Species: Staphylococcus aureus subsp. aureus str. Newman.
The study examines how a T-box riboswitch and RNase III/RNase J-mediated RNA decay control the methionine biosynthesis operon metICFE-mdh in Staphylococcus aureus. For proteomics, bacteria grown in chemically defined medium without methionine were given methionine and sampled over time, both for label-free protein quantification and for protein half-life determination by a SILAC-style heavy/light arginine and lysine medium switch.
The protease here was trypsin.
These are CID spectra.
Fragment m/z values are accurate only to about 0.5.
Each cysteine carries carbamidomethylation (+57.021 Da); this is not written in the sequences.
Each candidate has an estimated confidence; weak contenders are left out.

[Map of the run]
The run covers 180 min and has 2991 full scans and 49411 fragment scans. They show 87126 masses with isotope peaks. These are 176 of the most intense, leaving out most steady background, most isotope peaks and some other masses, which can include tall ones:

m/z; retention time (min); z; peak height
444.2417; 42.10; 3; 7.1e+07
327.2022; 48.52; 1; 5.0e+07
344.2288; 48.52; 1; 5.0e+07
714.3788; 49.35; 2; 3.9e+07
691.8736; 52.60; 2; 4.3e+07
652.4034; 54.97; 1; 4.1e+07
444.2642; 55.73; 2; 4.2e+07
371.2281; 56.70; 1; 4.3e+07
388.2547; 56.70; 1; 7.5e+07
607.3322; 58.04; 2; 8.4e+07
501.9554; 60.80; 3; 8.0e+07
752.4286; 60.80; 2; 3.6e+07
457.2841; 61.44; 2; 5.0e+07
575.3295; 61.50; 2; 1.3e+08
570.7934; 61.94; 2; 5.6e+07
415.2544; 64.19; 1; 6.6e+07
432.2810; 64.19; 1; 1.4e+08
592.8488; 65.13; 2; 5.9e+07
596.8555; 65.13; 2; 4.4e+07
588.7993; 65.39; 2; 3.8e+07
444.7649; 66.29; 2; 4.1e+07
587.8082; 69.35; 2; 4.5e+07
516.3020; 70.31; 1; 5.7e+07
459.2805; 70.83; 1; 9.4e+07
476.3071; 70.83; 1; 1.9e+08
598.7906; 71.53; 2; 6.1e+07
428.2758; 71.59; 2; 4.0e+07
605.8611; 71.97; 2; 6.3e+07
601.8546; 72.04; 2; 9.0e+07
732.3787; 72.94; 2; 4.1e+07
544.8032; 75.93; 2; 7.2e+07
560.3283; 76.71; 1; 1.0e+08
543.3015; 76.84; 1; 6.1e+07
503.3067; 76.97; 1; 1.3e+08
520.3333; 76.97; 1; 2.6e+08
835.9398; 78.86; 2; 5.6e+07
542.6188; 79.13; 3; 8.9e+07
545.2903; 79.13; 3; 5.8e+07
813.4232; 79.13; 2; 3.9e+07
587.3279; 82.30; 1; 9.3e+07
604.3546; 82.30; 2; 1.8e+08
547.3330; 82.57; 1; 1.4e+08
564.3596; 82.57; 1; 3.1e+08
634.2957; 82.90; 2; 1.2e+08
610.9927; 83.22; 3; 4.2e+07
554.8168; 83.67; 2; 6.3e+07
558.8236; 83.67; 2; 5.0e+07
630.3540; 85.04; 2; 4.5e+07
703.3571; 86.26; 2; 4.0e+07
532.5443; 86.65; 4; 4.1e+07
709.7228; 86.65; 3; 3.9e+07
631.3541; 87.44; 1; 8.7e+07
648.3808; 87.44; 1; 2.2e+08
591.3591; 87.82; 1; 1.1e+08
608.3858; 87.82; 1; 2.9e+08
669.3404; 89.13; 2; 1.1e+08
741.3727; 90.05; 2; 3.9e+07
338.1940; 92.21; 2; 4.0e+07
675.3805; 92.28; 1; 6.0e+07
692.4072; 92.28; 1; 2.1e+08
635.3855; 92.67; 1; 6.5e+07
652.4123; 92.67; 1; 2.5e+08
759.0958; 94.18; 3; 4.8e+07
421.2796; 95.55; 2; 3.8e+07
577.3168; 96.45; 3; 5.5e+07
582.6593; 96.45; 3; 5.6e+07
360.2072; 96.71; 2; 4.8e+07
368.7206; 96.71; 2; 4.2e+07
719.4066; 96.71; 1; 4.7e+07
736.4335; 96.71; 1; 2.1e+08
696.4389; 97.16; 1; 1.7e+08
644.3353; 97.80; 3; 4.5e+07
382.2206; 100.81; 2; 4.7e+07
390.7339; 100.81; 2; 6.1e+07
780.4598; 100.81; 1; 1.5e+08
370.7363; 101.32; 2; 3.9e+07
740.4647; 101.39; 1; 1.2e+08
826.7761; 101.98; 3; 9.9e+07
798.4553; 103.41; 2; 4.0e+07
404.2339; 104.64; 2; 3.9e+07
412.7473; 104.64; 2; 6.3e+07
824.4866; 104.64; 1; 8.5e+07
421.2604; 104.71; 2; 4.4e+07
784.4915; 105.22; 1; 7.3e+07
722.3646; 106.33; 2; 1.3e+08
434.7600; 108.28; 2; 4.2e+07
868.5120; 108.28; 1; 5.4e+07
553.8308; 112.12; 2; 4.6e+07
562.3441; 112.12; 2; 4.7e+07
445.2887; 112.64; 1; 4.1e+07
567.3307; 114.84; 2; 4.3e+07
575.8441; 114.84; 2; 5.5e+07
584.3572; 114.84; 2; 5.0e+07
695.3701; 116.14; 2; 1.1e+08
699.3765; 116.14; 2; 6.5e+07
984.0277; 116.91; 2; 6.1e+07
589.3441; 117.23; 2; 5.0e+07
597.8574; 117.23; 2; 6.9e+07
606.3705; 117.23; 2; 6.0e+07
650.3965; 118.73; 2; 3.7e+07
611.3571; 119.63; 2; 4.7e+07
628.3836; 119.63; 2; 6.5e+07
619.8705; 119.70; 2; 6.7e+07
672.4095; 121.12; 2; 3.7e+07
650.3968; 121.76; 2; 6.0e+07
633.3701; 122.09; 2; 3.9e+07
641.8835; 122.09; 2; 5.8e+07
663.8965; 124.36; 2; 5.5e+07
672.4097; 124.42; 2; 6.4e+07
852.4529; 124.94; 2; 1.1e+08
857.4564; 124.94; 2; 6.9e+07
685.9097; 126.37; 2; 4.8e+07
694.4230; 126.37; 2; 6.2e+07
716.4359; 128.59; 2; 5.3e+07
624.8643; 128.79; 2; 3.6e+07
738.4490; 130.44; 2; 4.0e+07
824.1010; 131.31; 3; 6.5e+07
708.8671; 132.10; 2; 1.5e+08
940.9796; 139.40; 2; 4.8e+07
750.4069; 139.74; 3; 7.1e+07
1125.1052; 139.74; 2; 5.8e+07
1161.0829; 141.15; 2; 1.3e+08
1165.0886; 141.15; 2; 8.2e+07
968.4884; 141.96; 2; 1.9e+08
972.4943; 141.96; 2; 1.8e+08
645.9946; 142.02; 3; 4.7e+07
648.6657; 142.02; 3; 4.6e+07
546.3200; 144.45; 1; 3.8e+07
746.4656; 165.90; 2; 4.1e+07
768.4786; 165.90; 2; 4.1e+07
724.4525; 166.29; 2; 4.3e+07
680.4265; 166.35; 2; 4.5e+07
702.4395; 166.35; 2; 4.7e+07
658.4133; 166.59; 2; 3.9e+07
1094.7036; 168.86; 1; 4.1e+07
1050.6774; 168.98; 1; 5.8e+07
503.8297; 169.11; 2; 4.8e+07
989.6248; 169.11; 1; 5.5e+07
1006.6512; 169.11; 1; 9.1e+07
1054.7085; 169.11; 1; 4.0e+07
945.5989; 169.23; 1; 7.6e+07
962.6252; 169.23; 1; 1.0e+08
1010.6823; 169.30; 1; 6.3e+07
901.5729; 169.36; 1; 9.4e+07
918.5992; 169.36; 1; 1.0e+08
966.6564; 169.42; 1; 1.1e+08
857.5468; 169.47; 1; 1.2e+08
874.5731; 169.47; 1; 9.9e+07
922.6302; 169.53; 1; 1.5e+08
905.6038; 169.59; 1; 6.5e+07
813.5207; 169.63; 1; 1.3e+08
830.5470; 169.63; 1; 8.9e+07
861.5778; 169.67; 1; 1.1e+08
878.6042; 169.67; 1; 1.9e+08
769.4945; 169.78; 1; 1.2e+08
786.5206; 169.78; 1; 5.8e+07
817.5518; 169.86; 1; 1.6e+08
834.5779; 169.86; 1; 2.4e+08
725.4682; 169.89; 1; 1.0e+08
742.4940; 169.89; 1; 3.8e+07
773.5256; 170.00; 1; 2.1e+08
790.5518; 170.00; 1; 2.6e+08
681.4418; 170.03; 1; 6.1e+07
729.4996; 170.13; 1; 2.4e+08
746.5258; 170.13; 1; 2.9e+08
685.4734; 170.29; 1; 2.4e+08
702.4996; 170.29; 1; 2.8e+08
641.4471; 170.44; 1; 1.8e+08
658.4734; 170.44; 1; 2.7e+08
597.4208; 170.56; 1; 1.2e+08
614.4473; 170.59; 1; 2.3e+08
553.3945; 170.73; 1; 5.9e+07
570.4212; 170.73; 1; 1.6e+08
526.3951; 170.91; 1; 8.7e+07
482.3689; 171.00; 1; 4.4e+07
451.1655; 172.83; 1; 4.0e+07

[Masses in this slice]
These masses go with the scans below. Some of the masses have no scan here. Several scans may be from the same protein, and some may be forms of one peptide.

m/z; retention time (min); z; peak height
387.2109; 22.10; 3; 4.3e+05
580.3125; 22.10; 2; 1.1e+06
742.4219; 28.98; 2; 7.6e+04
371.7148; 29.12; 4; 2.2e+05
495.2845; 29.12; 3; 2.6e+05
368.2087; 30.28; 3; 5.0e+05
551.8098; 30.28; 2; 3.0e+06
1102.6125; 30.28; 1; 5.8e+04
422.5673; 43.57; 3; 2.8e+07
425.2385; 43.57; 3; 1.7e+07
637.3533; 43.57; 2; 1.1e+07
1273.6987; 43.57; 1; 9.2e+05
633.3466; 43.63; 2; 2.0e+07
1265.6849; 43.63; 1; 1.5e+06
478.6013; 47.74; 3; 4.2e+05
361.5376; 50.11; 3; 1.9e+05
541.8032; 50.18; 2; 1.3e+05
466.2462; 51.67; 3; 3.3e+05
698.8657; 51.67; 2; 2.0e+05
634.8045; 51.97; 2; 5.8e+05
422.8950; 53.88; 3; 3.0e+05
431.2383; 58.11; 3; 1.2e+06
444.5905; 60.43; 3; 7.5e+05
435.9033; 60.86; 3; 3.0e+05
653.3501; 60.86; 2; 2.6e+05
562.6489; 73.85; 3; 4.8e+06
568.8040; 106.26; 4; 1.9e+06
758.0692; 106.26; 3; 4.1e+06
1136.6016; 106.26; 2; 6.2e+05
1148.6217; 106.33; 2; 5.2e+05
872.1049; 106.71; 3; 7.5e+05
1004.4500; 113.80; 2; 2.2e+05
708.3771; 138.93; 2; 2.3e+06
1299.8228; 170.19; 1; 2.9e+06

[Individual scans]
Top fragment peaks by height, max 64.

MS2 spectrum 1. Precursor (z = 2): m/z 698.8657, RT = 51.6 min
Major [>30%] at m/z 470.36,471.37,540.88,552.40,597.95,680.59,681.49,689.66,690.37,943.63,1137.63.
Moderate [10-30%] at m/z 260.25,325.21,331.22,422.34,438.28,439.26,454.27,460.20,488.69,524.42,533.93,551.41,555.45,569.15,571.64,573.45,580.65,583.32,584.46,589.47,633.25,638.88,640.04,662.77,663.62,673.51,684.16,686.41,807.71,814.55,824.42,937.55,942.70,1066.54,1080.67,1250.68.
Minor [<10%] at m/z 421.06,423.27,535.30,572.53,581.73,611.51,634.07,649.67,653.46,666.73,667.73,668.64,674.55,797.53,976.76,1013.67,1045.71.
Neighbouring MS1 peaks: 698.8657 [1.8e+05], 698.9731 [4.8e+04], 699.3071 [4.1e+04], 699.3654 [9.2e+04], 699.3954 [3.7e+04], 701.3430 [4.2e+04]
Annotated peaks: [(260.25, "y2"), (331.22, "y3"), (460.20, "y4"), (573.45, "y5"), (686.41, "y6"), (814.55, "y7"), (943.63, "y8"), (1080.67, "y9"), (540.88, "y9++"), (597.95, "y10++"), (454.27, "b4"), (583.32, "b5"), (824.42, "b7"), (937.55, "b8"), (1066.54, "b9"), (1137.63, "b10"), (1250.68, "b11"), (555.45, "y5-H2O"), (797.53, "y7-NH3"), (689.66, "precursor-H2O++")]
Assignment: MANHEQIIEAIK (prob. 99%)

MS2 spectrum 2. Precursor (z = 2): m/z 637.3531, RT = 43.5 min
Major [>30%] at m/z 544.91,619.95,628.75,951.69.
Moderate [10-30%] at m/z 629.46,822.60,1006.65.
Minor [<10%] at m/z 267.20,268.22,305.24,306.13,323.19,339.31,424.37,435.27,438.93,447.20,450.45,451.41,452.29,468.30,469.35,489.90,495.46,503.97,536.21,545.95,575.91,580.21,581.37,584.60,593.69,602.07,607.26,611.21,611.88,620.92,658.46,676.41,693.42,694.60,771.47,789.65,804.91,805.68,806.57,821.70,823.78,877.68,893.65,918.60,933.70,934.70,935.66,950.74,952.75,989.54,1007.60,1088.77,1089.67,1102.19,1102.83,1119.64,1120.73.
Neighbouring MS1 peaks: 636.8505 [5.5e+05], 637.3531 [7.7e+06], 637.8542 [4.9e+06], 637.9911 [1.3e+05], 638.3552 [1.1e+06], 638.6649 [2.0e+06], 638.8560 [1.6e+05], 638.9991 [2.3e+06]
Annotated peaks: [(268.22, "y2"), (339.31, "y3"), (468.30, "y4"), (581.37, "y5"), (822.60, "y7"), (951.69, "y8"), (1088.77, "y9"), (544.91, "y9++"), (602.07, "y10++"), (323.19, "b3"), (452.29, "b4"), (580.21, "b5"), (693.42, "b6"), (806.57, "b7"), (935.66, "b8"), (1006.65, "b9"), (1119.64, "b10"), (805.68, "y7-NH3"), (934.70, "y8-NH3"), (305.24, "b3-H2O"), (435.27, "b4-NH3"), (676.41, "b6-NH3"), (989.54, "b9-NH3"), (424.37, "a4"), (628.75, "precursor-H2O++"), (469.35, "y4 isotope"), (823.78, "y7 isotope"), (952.75, "y8 isotope"), (1007.60, "b9 isotope"), (1089.67, "y9 isotope"), (1120.73, "b10 isotope")]
Assignment: ANHEQIIEAIK[Label:13C(6)15N(2)] (prob. 99%)

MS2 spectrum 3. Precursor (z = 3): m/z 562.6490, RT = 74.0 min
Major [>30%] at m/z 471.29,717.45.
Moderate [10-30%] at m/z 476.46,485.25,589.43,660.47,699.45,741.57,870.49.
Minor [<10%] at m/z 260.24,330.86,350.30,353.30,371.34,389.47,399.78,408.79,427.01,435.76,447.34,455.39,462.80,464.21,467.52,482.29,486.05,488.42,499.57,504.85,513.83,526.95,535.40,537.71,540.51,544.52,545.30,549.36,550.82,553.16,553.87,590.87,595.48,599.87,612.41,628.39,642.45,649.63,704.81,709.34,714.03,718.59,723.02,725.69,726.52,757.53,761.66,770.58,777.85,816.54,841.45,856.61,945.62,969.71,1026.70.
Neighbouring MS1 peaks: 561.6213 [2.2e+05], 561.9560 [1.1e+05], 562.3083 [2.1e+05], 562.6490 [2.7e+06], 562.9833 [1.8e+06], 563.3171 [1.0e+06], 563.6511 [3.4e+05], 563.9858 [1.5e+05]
Annotated peaks: [(260.24, "y2"), (488.42, "y4"), (589.43, "y5"), (660.47, "y6"), (717.45, "y7"), (816.54, "y8"), (408.79, "y8++"), (945.62, "y9"), (723.02, "y13++"), (612.41, "b5"), (741.57, "b6"), (870.49, "b7"), (435.76, "b7++"), (969.71, "b8"), (485.25, "b8++"), (1026.70, "b9"), (513.83, "b9++"), (549.36, "b10++"), (599.87, "b11++"), (770.58, "b14++"), (642.45, "y6-H2O"), (699.45, "y7-H2O"), (353.30, "b3-H2O"), (482.29, "b4-NH3"), (476.46, "b8-H2O++"), (471.29, "y4-NH3 or a4"), (714.03, "b13++ or y13-H2O++"), (718.59, "y7 isotope")]
Assignment: LKEQLEEVGATVEIK (prob. 50%); else LKEQLEEVGATVELK (prob. 50%)
I/L variants: identical fragment masses.

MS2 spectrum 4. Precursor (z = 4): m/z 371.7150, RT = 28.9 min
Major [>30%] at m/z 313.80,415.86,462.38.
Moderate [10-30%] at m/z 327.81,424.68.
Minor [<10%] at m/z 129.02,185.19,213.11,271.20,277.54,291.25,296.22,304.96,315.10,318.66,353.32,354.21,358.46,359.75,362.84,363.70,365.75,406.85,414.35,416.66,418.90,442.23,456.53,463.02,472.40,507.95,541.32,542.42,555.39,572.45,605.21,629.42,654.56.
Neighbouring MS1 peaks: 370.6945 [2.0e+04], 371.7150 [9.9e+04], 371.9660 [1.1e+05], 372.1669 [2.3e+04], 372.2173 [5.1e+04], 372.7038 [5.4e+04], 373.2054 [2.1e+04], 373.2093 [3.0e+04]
Annotated peaks: [(605.21, "y5"), (415.86, "y7++"), (472.40, "y8++"), (572.45, "y10++"), (424.68, "y11+++"), (462.38, "y12+++"), (213.11, "b2"), (541.32, "b5"), (327.81, "b6++"), (185.19, "a2"), (442.23, "a4"), (542.42, "b5 isotope")]
Assignment: VIKEALPKEEAEK (prob. 99%)

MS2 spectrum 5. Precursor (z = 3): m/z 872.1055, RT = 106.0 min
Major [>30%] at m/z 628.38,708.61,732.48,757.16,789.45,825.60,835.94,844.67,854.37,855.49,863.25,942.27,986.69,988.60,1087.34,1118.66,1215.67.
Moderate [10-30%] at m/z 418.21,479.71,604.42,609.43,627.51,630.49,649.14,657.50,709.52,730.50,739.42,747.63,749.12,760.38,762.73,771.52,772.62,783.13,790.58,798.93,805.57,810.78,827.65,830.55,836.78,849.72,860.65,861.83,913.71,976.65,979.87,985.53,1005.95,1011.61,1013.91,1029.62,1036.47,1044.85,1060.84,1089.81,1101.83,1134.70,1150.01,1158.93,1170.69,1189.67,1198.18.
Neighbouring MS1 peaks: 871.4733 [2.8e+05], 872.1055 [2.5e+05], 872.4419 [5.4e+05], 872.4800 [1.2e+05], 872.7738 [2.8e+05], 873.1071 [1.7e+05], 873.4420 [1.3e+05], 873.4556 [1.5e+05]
Annotated peaks: [(418.21, "y4"), (604.42, "y6"), (732.48, "y8"), (789.45, "y9"), (860.65, "y10"), (988.60, "y12"), (749.12, "y18++"), (1215.67, "y27++"), (976.65, "b9"), (1118.66, "b11"), (1189.67, "b12"), (913.71, "b20++"), (942.27, "b21++"), (1134.70, "b26++"), (657.50, "y7-H2O"), (771.52, "y9-H2O"), (1029.62, "b10-H2O"), (790.58, "y9 isotope")]
Assignment: AIEEEFGVTAAAPVAVAGAAGGADAAAEK (prob. 90%)

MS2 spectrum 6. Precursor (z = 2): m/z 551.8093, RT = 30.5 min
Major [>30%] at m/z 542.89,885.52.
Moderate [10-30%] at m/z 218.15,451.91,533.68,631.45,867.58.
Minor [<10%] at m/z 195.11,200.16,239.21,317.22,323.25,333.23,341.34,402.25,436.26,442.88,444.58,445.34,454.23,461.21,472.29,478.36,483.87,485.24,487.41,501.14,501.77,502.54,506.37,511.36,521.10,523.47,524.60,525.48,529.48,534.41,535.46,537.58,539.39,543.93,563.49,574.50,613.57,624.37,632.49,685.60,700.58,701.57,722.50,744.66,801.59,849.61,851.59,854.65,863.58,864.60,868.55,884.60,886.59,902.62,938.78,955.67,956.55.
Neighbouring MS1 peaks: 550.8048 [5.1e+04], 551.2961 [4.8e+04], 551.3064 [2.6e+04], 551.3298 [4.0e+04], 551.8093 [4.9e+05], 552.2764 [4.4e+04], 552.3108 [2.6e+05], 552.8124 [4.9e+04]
Annotated peaks: [(218.15, "y2"), (461.21, "y4"), (631.45, "y6"), (744.66, "y7"), (801.59, "y8"), (902.62, "y9"), (451.91, "y9++"), (487.41, "y10++"), (885.52, "b9"), (956.55, "b10"), (613.57, "y6-H2O"), (442.88, "y9-H2O++"), (341.34, "b4-H2O"), (454.23, "b5-H2O"), (511.36, "b6-H2O"), (624.37, "b7-H2O"), (867.58, "b9-H2O"), (542.89, "precursor-H2O++"), (632.49, "y6 isotope"), (886.59, "b9 isotope")]
Assignment: EATGLGLKDAK (prob. 99%)

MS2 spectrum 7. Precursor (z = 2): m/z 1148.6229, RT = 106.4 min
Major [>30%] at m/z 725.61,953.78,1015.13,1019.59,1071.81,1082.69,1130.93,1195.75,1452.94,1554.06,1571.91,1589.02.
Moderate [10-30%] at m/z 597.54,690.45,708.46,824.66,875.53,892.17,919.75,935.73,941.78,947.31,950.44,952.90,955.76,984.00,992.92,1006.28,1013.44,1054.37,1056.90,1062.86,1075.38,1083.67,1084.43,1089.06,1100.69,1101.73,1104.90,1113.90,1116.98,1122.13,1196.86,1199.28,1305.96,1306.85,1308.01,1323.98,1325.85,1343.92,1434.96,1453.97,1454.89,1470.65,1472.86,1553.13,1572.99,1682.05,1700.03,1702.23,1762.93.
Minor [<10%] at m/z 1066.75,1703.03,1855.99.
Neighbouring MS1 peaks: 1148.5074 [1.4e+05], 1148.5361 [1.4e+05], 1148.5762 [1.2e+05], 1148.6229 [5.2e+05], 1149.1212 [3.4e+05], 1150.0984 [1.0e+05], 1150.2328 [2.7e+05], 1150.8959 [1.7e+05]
Annotated peaks: [(597.54, "y5"), (725.61, "y7"), (824.66, "y8"), (953.78, "y9"), (1082.69, "y10"), (1195.75, "y11"), (1323.98, "y12"), (1452.94, "y13"), (1589.02, "y14"), (1702.23, "y15"), (919.75, "y16++"), (1019.59, "y18++"), (708.46, "b6"), (1101.73, "b9"), (1343.92, "b11"), (1472.86, "b12"), (1571.91, "b13"), (1700.03, "b15"), (1015.13, "b18++"), (1071.81, "b19++"), (935.73, "y9-H2O"), (1306.85, "y12-NH3"), (690.45, "b6-H2O"), (1325.85, "b11-H2O"), (1454.89, "b12-H2O"), (1682.05, "b15-H2O"), (1196.86, "y11 isotope"), (1308.01, "y12-NH3 isotope"), (1453.97, "y13 isotope"), (1572.99, "b13 isotope"), (1703.03, "y15 isotope")]
Assignment: EEAEK[Label:13C(6)15N(2)]LK[Label:13C(6)15N(2)]EQLEEVGATVEIK[Label:13C(6)15N(2)] (prob. 50%); else EEAEK[Label:13C(6)15N(2)]LK[Label:13C(6)15N(2)]EQLEEVGATVELK[Label:13C(6)15N(2)] (prob. 50%)
I/L variants: identical fragment masses.

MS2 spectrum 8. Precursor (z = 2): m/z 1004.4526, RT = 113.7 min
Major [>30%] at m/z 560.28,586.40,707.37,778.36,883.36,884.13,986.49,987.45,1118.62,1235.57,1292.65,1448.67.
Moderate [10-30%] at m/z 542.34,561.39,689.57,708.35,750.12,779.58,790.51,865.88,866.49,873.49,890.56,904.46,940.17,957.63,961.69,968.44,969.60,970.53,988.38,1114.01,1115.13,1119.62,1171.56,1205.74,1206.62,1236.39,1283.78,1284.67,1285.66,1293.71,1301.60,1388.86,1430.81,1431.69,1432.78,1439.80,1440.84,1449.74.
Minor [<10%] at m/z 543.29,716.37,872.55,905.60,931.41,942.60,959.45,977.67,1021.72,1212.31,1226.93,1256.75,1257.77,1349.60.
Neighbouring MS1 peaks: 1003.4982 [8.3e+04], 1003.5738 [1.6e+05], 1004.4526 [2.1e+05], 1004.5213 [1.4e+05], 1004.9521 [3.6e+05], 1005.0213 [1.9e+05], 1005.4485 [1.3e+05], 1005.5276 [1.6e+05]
Annotated peaks: [(560.28, "y4"), (707.37, "y5"), (778.36, "y6"), (1118.62, "y9"), (1205.74, "y10"), (1292.65, "y11"), (1439.80, "y12"), (716.37, "b5"), (890.56, "b7"), (1301.60, "b11"), (1448.67, "b12"), (542.34, "y4-H2O"), (986.49, "b8-H2O"), (1431.69, "b12-NH3"), (561.39, "y4 isotope"), (708.35, "y5 isotope"), (1119.62, "y9 isotope"), (1206.62, "y10 isotope"), (1293.71, "y11 isotope"), (1432.78, "b12-NH3 isotope"), (1440.84, "y12 isotope"), (1449.74, "b12 isotope")]
Assignment: YNYQFSSNPEAFPFMR[Label:13C(6)15N(4)] (prob. 98%)

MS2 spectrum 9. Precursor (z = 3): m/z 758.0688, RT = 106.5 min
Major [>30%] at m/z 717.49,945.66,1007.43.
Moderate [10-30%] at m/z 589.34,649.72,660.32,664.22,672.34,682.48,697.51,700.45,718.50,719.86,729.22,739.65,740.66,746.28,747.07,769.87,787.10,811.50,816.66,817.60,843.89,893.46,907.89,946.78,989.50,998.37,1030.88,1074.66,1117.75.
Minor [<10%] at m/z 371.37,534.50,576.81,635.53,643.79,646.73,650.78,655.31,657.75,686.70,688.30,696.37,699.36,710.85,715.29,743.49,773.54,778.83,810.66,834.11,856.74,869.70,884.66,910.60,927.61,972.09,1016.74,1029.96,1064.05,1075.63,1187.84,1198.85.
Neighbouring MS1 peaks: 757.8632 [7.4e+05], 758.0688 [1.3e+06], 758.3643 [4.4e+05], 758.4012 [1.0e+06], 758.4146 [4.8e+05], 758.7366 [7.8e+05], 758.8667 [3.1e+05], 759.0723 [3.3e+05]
Annotated peaks: [(589.34, "y5"), (660.32, "y6"), (717.49, "y7"), (816.66, "y8"), (945.66, "y9"), (1074.66, "y10"), (1187.84, "y11"), (787.10, "y14++"), (843.89, "y15++"), (907.89, "y16++"), (972.09, "y17++"), (715.29, "y19+++"), (700.45, "b6"), (1198.85, "b10"), (729.22, "b12++"), (371.37, "y3-H2O"), (927.61, "y9-H2O"), (682.48, "b6-H2O"), (810.66, "b7-H2O"), (811.50, "b7-NH3"), (1007.43, "b18++ or y18++"), (718.50, "y7 isotope"), (817.60, "y8 isotope"), (946.78, "y9 isotope"), (1075.63, "y10 isotope")]
Assignment: EEAEKLKEQLEEVGATVEIK (prob. 50%); else EEAEKLKEQLEEVGATVELK (prob. 50%)
I/L variants: identical fragment masses.

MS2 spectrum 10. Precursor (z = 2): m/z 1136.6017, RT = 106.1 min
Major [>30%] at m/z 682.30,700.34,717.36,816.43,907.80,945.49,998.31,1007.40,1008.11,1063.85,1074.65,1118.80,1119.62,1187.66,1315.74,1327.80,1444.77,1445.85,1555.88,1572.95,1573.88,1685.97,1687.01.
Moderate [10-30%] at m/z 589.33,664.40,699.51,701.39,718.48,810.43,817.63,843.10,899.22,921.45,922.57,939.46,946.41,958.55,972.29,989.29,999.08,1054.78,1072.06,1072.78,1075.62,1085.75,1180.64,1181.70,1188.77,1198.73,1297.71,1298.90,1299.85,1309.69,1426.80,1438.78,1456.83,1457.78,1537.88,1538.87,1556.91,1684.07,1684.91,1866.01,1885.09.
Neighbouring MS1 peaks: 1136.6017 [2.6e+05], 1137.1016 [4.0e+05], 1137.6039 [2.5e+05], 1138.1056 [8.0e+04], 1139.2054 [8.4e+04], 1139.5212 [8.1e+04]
Annotated peaks: [(589.33, "y5"), (717.36, "y7"), (816.43, "y8"), (945.49, "y9"), (1074.65, "y10"), (1187.66, "y11"), (1315.74, "y12"), (1444.77, "y13"), (1572.95, "y14"), (1685.97, "y15"), (907.80, "y16++"), (972.29, "y17++"), (1072.06, "y19++"), (700.34, "b6"), (1085.75, "b9"), (1198.73, "b10"), (1327.80, "b11"), (664.40, "b11++"), (1456.83, "b12"), (1555.88, "b13"), (1684.07, "b15"), (1063.85, "b19++"), (699.51, "y7-H2O"), (1297.71, "y12-H2O"), (1426.80, "y13-H2O"), (682.30, "b6-H2O"), (810.43, "b7-H2O"), (939.46, "b8-H2O"), (1180.64, "b10-H2O"), (1181.70, "b10-NH3"), (1309.69, "b11-H2O"), (1438.78, "b12-H2O"), (1537.88, "b13-H2O"), (1866.01, "b17-H2O"), (1007.40, "y18++ or b18++"), (701.39, "b6 isotope"), (718.48, "y7 isotope"), (946.41, "y9 isotope"), (1075.62, "y10 isotope"), (1188.77, "y11 isotope"), (1445.85, "y13 isotope"), (1457.78, "b12 isotope"), (1556.91, "b13 isotope"), (1573.88, "y14 isotope"), (1684.91, "b15 isotope"), (1687.01, "y15 isotope")]
Assignment: EEAEKLKEQLEEVGATVEIK (prob. 50%); else EEAEKLKEQLEEVGATVELK (prob. 50%)
I/L variants: identical fragment masses.

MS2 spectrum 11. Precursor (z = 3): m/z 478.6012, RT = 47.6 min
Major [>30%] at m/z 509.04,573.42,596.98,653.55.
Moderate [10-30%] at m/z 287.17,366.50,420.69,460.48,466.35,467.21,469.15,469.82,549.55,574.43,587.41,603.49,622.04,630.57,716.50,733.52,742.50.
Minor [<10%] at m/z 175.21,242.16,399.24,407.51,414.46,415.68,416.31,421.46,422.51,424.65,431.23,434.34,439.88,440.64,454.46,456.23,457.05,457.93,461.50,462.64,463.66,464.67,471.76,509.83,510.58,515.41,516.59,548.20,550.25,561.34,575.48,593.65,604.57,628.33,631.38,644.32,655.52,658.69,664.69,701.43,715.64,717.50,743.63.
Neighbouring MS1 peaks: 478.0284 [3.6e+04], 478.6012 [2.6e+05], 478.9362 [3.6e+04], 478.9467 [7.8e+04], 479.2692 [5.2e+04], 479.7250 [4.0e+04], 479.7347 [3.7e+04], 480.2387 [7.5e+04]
Annotated peaks: [(175.21, "y1"), (573.42, "y4"), (287.17, "y4++"), (701.43, "y5"), (515.41, "y8++"), (596.98, "y9++"), (653.55, "y10++"), (242.16, "b2"), (733.52, "b6"), (630.57, "b10++"), (420.69, "b10+++"), (574.43, "y4 isotope")]
Assignment: KIYTNLKPWDR (prob. 99%)

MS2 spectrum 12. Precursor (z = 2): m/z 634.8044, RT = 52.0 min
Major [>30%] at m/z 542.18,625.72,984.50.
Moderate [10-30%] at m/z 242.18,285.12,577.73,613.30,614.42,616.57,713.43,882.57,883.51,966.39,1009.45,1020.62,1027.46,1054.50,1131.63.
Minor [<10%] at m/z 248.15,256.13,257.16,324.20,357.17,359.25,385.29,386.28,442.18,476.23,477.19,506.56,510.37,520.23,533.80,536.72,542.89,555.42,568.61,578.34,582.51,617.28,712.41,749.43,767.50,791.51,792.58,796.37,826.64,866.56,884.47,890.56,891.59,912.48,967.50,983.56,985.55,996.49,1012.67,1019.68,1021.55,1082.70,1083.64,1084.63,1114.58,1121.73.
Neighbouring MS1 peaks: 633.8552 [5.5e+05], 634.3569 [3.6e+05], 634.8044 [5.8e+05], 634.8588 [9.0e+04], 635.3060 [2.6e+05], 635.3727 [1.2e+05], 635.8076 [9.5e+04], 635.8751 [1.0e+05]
Annotated peaks: [(242.18, "y2"), (357.17, "y3"), (520.23, "y4"), (796.37, "y6"), (883.51, "y7"), (984.50, "y8"), (1131.63, "y9"), (285.12, "b2"), (749.43, "b6"), (912.48, "b7"), (1027.46, "b8"), (966.39, "y8-H2O"), (1009.45, "b8-H2O"), (257.16, "a2"), (625.72, "precursor-H2O++"), (985.55, "y8 isotope")]
Assignment: HFTSYIYDSK[Label:13C(6)15N(2)] (prob. 99%)

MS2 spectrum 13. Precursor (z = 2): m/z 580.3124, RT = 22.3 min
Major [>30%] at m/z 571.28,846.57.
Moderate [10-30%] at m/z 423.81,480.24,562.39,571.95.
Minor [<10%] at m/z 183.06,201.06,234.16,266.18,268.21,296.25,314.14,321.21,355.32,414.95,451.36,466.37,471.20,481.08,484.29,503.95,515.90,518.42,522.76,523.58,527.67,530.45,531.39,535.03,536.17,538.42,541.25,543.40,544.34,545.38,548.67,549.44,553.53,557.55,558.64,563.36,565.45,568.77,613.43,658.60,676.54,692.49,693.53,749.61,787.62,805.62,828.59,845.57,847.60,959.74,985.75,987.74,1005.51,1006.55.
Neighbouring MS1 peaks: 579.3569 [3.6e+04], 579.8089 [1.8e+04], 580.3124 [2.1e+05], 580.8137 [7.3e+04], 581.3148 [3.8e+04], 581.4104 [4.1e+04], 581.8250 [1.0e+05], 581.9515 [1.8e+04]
Annotated peaks: [(355.32, "y3"), (484.29, "y4"), (613.43, "y5"), (749.61, "y6"), (846.57, "y7"), (423.81, "y7++"), (480.24, "y8++"), (515.90, "y9++"), (201.06, "b2"), (805.62, "b7"), (1005.51, "b9"), (828.59, "y7-H2O"), (571.28, "precursor-H2O++"), (847.60, "y7 isotope"), (1006.55, "b9 isotope")]
Assignment: EALPK[Label:13C(6)15N(2)]EEAEK[Label:13C(6)15N(2)] (prob. 99%)

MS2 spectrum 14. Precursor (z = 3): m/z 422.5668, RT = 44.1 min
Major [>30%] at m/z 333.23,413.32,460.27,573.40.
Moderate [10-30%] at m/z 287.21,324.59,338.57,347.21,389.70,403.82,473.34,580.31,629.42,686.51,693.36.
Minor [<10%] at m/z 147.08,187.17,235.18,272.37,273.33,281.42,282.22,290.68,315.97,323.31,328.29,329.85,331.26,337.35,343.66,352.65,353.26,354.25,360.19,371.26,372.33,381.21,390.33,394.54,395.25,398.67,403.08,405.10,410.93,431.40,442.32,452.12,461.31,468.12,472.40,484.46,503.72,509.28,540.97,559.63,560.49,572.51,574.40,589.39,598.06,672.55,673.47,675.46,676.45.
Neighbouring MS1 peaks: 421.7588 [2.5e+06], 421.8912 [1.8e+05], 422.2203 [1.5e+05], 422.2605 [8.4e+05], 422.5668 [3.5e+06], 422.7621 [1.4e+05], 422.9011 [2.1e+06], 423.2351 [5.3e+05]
Compared with scan 2, the neutral mass is about 8.01 Da lighter. The peaks in common include scan 2's b5 and b6. Shifted by that mass: that scan's y3 to 331.26, y4 to 460.27, y5 to 573.40.
Annotated peaks: [(147.08, "y1"), (331.26, "y3"), (460.27, "y4"), (573.40, "y5"), (287.21, "y5++"), (686.51, "y6"), (580.31, "b5"), (290.68, "b5++"), (693.36, "b6"), (347.21, "b6++"), (403.82, "b7++"), (442.32, "y4-H2O"), (461.31, "y4 isotope"), (574.40, "y5 isotope")]
Assignment: ANHEQIIEAIK (prob. 99%)

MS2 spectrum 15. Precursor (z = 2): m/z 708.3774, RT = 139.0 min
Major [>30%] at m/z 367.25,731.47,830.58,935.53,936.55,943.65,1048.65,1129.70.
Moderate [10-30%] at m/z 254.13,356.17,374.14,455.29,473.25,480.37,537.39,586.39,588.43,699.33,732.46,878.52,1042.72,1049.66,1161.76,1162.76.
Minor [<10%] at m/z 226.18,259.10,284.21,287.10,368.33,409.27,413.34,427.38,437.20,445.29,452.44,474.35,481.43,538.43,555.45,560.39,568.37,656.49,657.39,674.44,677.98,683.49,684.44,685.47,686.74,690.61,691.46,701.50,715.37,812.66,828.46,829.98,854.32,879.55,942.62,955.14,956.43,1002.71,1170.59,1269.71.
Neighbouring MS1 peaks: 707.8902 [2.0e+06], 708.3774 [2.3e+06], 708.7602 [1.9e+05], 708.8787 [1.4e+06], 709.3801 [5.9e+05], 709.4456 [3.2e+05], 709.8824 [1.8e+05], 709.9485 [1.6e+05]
Annotated peaks: [(474.35, "y4"), (588.43, "y5"), (701.50, "y6"), (830.58, "y7"), (943.65, "y8"), (1042.72, "y9"), (1129.70, "y10"), (287.10, "b2"), (374.14, "b3"), (473.25, "b4"), (586.39, "b5"), (715.37, "b6"), (828.46, "b7"), (942.62, "b8"), (1170.59, "b10"), (1269.71, "b11"), (683.49, "y6-H2O"), (684.44, "y6-NH3"), (812.66, "y7-H2O"), (356.17, "b3-H2O"), (455.29, "b4-H2O"), (568.37, "b5-H2O"), (259.10, "a2"), (445.29, "a4"), (699.33, "precursor-H2O++"), (685.47, "y6-NH3 isotope")]
Assignment: [Delta:H(2)C(2)]-EMSVLELNDLVK (prob. 85%)

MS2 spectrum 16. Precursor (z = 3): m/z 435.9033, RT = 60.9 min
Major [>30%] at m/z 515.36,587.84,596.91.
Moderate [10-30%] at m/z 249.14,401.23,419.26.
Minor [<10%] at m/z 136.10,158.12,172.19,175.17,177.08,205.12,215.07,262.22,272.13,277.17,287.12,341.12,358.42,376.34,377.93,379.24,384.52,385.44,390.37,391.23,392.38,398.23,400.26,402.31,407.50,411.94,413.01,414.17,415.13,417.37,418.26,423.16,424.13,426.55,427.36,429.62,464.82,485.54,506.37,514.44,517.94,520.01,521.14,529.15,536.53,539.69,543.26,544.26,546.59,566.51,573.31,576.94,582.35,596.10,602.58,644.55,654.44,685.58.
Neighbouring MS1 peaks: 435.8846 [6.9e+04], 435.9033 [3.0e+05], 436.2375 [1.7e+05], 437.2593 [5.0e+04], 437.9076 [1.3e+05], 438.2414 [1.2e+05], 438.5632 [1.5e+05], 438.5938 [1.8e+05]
Compared with scan 11, the neutral mass is about 128.09 Da lighter. Shared peaks include scan 11's y1, y4, y8++ and y9++.
Annotated peaks: [(175.17, "y1"), (573.31, "y4"), (464.82, "y7++"), (515.36, "y8++"), (596.91, "y9++"), (277.17, "b2"), (587.84, "y9-H2O++"), (249.14, "a2"), (136.10, "imm(Y)")]
Assignment: IYTNLKPWDR (prob. 99%)

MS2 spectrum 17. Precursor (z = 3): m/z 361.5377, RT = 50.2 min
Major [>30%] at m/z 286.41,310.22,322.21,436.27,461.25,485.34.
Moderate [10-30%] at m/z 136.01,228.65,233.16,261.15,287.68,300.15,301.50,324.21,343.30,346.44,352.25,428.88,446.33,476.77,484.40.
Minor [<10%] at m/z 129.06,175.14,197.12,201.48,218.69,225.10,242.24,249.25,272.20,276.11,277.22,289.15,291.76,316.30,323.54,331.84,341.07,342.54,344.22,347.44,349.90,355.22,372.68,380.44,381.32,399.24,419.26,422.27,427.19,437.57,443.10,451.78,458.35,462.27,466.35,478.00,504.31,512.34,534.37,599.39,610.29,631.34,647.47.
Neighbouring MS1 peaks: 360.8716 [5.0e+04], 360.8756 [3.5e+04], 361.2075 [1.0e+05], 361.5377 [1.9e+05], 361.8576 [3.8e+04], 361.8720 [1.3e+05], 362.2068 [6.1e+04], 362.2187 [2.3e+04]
Annotated peaks: [(175.14, "y1"), (322.21, "y2"), (436.27, "y3"), (599.39, "y4"), (300.15, "y4++"), (485.34, "y7++"), (242.24, "b2"), (484.40, "b4"), (647.47, "b5"), (343.30, "a3"), (324.21, "b5++ or y7+++"), (136.01, "imm(Y)")]
Assignment: LKEIYNFR (prob. 99%)

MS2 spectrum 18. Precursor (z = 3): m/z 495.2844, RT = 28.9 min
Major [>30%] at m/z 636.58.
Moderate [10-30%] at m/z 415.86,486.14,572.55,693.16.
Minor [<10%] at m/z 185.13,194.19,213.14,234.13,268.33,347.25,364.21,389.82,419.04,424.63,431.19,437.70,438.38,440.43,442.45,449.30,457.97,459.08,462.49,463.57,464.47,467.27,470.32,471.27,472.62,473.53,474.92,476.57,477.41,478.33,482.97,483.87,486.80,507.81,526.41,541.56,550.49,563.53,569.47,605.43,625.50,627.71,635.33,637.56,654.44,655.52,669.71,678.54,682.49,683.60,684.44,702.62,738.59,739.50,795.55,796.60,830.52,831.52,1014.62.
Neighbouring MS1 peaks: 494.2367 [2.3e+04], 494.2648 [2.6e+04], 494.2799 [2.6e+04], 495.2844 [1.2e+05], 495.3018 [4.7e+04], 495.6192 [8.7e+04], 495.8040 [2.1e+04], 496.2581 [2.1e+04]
The same neutral mass as scan 4, in a different charge state and at about the same time. Recurring here: scan 4's y7++, y10++ and y11+++.
Annotated peaks: [(347.25, "y3"), (830.52, "y7"), (415.86, "y7++"), (507.81, "y9++"), (572.55, "y10++"), (636.58, "y11++"), (424.63, "y11+++"), (693.16, "y12++"), (470.32, "b4"), (654.44, "b6"), (569.47, "b10++"), (185.13, "a2"), (655.52, "b6 isotope"), (831.52, "y7 isotope")]
Assignment: VIKEALPKEEAEK (prob. 99%)

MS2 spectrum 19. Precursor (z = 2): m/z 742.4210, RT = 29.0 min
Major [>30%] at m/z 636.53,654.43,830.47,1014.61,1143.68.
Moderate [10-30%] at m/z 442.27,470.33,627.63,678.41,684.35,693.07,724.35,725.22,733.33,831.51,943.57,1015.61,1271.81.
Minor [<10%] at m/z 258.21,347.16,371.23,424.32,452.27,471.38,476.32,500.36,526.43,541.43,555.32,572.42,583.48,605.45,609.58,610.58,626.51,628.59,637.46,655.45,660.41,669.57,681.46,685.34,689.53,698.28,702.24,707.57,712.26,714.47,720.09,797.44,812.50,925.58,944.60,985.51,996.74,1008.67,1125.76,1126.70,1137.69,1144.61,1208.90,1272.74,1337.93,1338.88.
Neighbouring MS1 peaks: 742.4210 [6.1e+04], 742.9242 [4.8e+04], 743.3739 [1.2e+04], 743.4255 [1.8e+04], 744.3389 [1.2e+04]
The same neutral mass as scan 4, in a different charge state and at about the same time. Shared peaks include scan 4's b5, y5 and y10++.
Annotated peaks: [(347.16, "y3"), (476.32, "y4"), (605.45, "y5"), (830.47, "y7"), (943.57, "y8"), (1014.61, "y9"), (1143.68, "y10"), (572.42, "y10++"), (1271.81, "y11"), (636.53, "y11++"), (693.07, "y12++"), (470.33, "b4"), (541.43, "b5"), (654.43, "b6"), (1008.67, "b9"), (1137.69, "b10"), (1337.93, "b12"), (669.57, "b12++"), (258.21, "y2-H2O"), (812.50, "y7-H2O"), (925.58, "y8-H2O"), (627.63, "y11-H2O++"), (452.27, "b4-H2O"), (442.27, "a4"), (626.51, "a6"), (471.38, "b4 isotope"), (655.45, "b6 isotope"), (831.51, "y7 isotope"), (944.60, "y8 isotope"), (1015.61, "y9 isotope"), (1144.61, "y10 isotope"), (1272.74, "y11 isotope"), (1338.88, "b12 isotope")]
Assignment: VIKEALPKEEAEK (prob. 99%)

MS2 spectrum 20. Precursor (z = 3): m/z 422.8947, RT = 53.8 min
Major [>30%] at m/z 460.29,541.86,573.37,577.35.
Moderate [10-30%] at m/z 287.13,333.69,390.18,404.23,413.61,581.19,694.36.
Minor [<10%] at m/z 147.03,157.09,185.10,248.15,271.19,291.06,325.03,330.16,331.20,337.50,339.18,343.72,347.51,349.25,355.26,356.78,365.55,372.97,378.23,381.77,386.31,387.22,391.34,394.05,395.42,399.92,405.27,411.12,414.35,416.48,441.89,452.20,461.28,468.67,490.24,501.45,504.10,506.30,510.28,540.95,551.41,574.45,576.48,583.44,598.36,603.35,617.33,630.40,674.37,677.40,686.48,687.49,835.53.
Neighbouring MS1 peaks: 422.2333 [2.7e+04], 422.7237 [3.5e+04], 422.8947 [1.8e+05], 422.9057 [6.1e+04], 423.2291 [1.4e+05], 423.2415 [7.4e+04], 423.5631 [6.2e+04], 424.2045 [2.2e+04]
Relative to scan 14, this peptide measures about 0.98 Da heavier. Shared peaks include scan 14's b6++, b7++, y1, y3, y4, y5, y5++ and y6.
Annotated peaks: [(147.03, "y1"), (331.20, "y3"), (460.29, "y4"), (573.37, "y5"), (287.13, "y5++"), (686.48, "y6"), (343.72, "y6++"), (540.95, "y9++"), (598.36, "y10++"), (581.19, "b5"), (694.36, "b6"), (347.51, "b6++"), (404.23, "b7++"), (461.28, "y4 isotope"), (574.45, "y5 isotope")]
Assignment: AN[Deamidated]HEQIIEAIK (prob. 60%); else ANHEQ[Deamidated]IIEAIK (prob. 40%)
The fragments leave the site open.

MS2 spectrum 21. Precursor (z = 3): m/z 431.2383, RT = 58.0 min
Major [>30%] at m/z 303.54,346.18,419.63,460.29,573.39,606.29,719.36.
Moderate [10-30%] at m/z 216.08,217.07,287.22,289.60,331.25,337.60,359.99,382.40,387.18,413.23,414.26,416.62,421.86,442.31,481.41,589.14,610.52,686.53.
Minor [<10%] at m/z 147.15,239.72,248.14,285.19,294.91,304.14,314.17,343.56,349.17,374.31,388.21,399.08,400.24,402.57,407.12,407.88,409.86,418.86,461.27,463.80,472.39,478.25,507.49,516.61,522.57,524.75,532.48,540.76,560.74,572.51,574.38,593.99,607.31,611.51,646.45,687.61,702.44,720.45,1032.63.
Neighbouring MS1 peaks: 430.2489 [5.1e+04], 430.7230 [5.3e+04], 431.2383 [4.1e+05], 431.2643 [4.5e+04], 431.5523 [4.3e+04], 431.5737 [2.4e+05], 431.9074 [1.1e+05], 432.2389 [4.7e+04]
Relative to scan 14, this peptide measures about 26.01 Da heavier. Recurring here: scan 14's y1, y3, y4, y5++ and y6. Shifted by that mass, divided by the ion's charge: scan 14's b5 to 606.29, b5++ to 303.54, b6 to 719.36, b7++ to 416.62.
Annotated peaks: [(147.15, "y1"), (331.25, "y3"), (460.29, "y4"), (287.22, "y5++"), (686.53, "y6"), (540.76, "y9++"), (349.17, "b3"), (478.25, "b4"), (239.72, "b4++"), (606.29, "b5"), (303.54, "b5++"), (719.36, "b6"), (416.62, "b7++"), (481.41, "b8++"), (1032.63, "b9"), (442.31, "y4-H2O"), (573.39, "y5 or b10++"), (607.31, "b5 isotope"), (687.61, "y6 isotope"), (720.45, "b6 isotope")]
Assignment: [Delta:H(2)C(2)]-ANHEQIIEAIK (prob. 65%)

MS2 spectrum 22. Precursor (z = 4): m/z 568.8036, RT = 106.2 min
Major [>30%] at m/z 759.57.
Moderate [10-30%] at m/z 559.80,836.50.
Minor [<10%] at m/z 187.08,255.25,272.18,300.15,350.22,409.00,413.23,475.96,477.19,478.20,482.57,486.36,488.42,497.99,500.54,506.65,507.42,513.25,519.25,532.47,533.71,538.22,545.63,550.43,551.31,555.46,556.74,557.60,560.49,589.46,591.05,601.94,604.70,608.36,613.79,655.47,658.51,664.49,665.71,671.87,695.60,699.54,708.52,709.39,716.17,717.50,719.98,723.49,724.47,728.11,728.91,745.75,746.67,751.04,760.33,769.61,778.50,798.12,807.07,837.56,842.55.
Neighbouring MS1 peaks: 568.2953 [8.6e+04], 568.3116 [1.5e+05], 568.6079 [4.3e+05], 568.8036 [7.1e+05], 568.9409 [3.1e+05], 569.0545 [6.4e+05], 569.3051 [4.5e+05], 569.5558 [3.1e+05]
Annotated peaks: [(488.42, "y4"), (589.46, "y5"), (717.50, "y7"), (658.51, "y12++"), (728.91, "b12++"), (719.98, "b12-H2O++")]
Assignment: EEAEKLKEQLEEVGATVEIK (prob. 50%); else EEAEKLKEQLEEVGATVELK (prob. 50%)
I/L variants: identical fragment masses.

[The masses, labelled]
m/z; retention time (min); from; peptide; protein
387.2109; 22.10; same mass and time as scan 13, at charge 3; EALPK[Label:13C(6)15N(2)]EEAEK[Label:13C(6)15N(2)]; rplL
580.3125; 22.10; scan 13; EALPK[Label:13C(6)15N(2)]EEAEK[Label:13C(6)15N(2)]; rplL
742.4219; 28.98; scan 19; VIKEALPKEEAEK; rplL
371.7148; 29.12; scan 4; VIKEALPKEEAEK; rplL
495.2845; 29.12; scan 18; VIKEALPKEEAEK; rplL
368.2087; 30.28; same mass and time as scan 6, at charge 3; EATGLGLKDAK; rplL
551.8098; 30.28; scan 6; EATGLGLKDAK; rplL
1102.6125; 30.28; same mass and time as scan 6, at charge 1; EATGLGLKDAK; rplL
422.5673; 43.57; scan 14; ANHEQIIEAIK; rplL
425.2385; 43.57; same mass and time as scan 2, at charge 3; ANHEQIIEAIK[Label:13C(6)15N(2)]; rplL
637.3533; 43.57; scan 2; ANHEQIIEAIK[Label:13C(6)15N(2)]; rplL
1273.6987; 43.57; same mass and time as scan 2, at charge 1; ANHEQIIEAIK[Label:13C(6)15N(2)]; rplL
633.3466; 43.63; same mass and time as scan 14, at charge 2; ANHEQIIEAIK; rplL
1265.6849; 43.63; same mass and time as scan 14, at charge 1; ANHEQIIEAIK; rplL
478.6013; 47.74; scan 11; KIYTNLKPWDR; accA
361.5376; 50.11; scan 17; LKEIYNFR; Phage protein (A0A0H3KDR8)
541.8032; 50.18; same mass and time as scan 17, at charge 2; LKEIYNFR; Phage protein (A0A0H3KDR8)
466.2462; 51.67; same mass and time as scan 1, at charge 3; MANHEQIIEAIK; rplL
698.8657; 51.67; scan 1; MANHEQIIEAIK; rplL
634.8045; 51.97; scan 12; HFTSYIYDSK[Label:13C(6)15N(2)]; Phage protein (A0A0H3KDR8)
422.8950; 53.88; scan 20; AN[Deamidated]HEQIIEAIK (site uncertain); rplL
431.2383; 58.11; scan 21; [Delta:H(2)C(2)]-ANHEQIIEAIK (uncertain); rplL, if the peptide is right
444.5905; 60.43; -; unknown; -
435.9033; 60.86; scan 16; IYTNLKPWDR; accA
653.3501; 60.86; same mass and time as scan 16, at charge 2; IYTNLKPWDR; accA
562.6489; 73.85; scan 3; LKEQLEEVGATVEIK (I or L uncertain); rplL
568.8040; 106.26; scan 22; EEAEKLKEQLEEVGATVEIK (I or L uncertain); rplL
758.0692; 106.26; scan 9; EEAEKLKEQLEEVGATVEIK (I or L uncertain); rplL
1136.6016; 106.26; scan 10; EEAEKLKEQLEEVGATVEIK (I or L uncertain); rplL
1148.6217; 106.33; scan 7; EEAEK[Label:13C(6)15N(2)]LK[Label:13C(6)15N(2)]EQLEEVGATVEIK[Label:13C(6)15N(2)] (I or L uncertain); rplL
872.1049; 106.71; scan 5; AIEEEFGVTAAAPVAVAGAAGGADAAAEK; rplL
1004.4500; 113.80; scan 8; YNYQFSSNPEAFPFMR[Label:13C(6)15N(4)]; Phage protein (A0A0H3KDR8)
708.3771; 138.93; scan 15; [Delta:H(2)C(2)]-EMSVLELNDLVK; rplL
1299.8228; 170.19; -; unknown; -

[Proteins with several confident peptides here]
- Scans 1, 2, 3, 4, 5, 6, 7, 9, 10, 13, 14, 15, 18, 19, 20 and 22: 9 peptides of Large ribosomal subunit protein bL12 (rplL, A6QEJ2). These scans cover residues 1-53, 76-86 and 95-122 of its 122 residues. Scan 21 may belong here too.
- Scans 8, 12 and 17: 3 peptides of Phage protein (NWMN_0264, A0A0H3KDR8). These scans cover residues 26-41, 71-78 and 88-97 of its 310 residues.
- Scans 11 and 16: 2 peptides of Acetyl-coenzyme A carboxylase carboxyl transferase subunit alpha (accA, A6QHN4). These scans cover residues 46-56 of its 314 residues.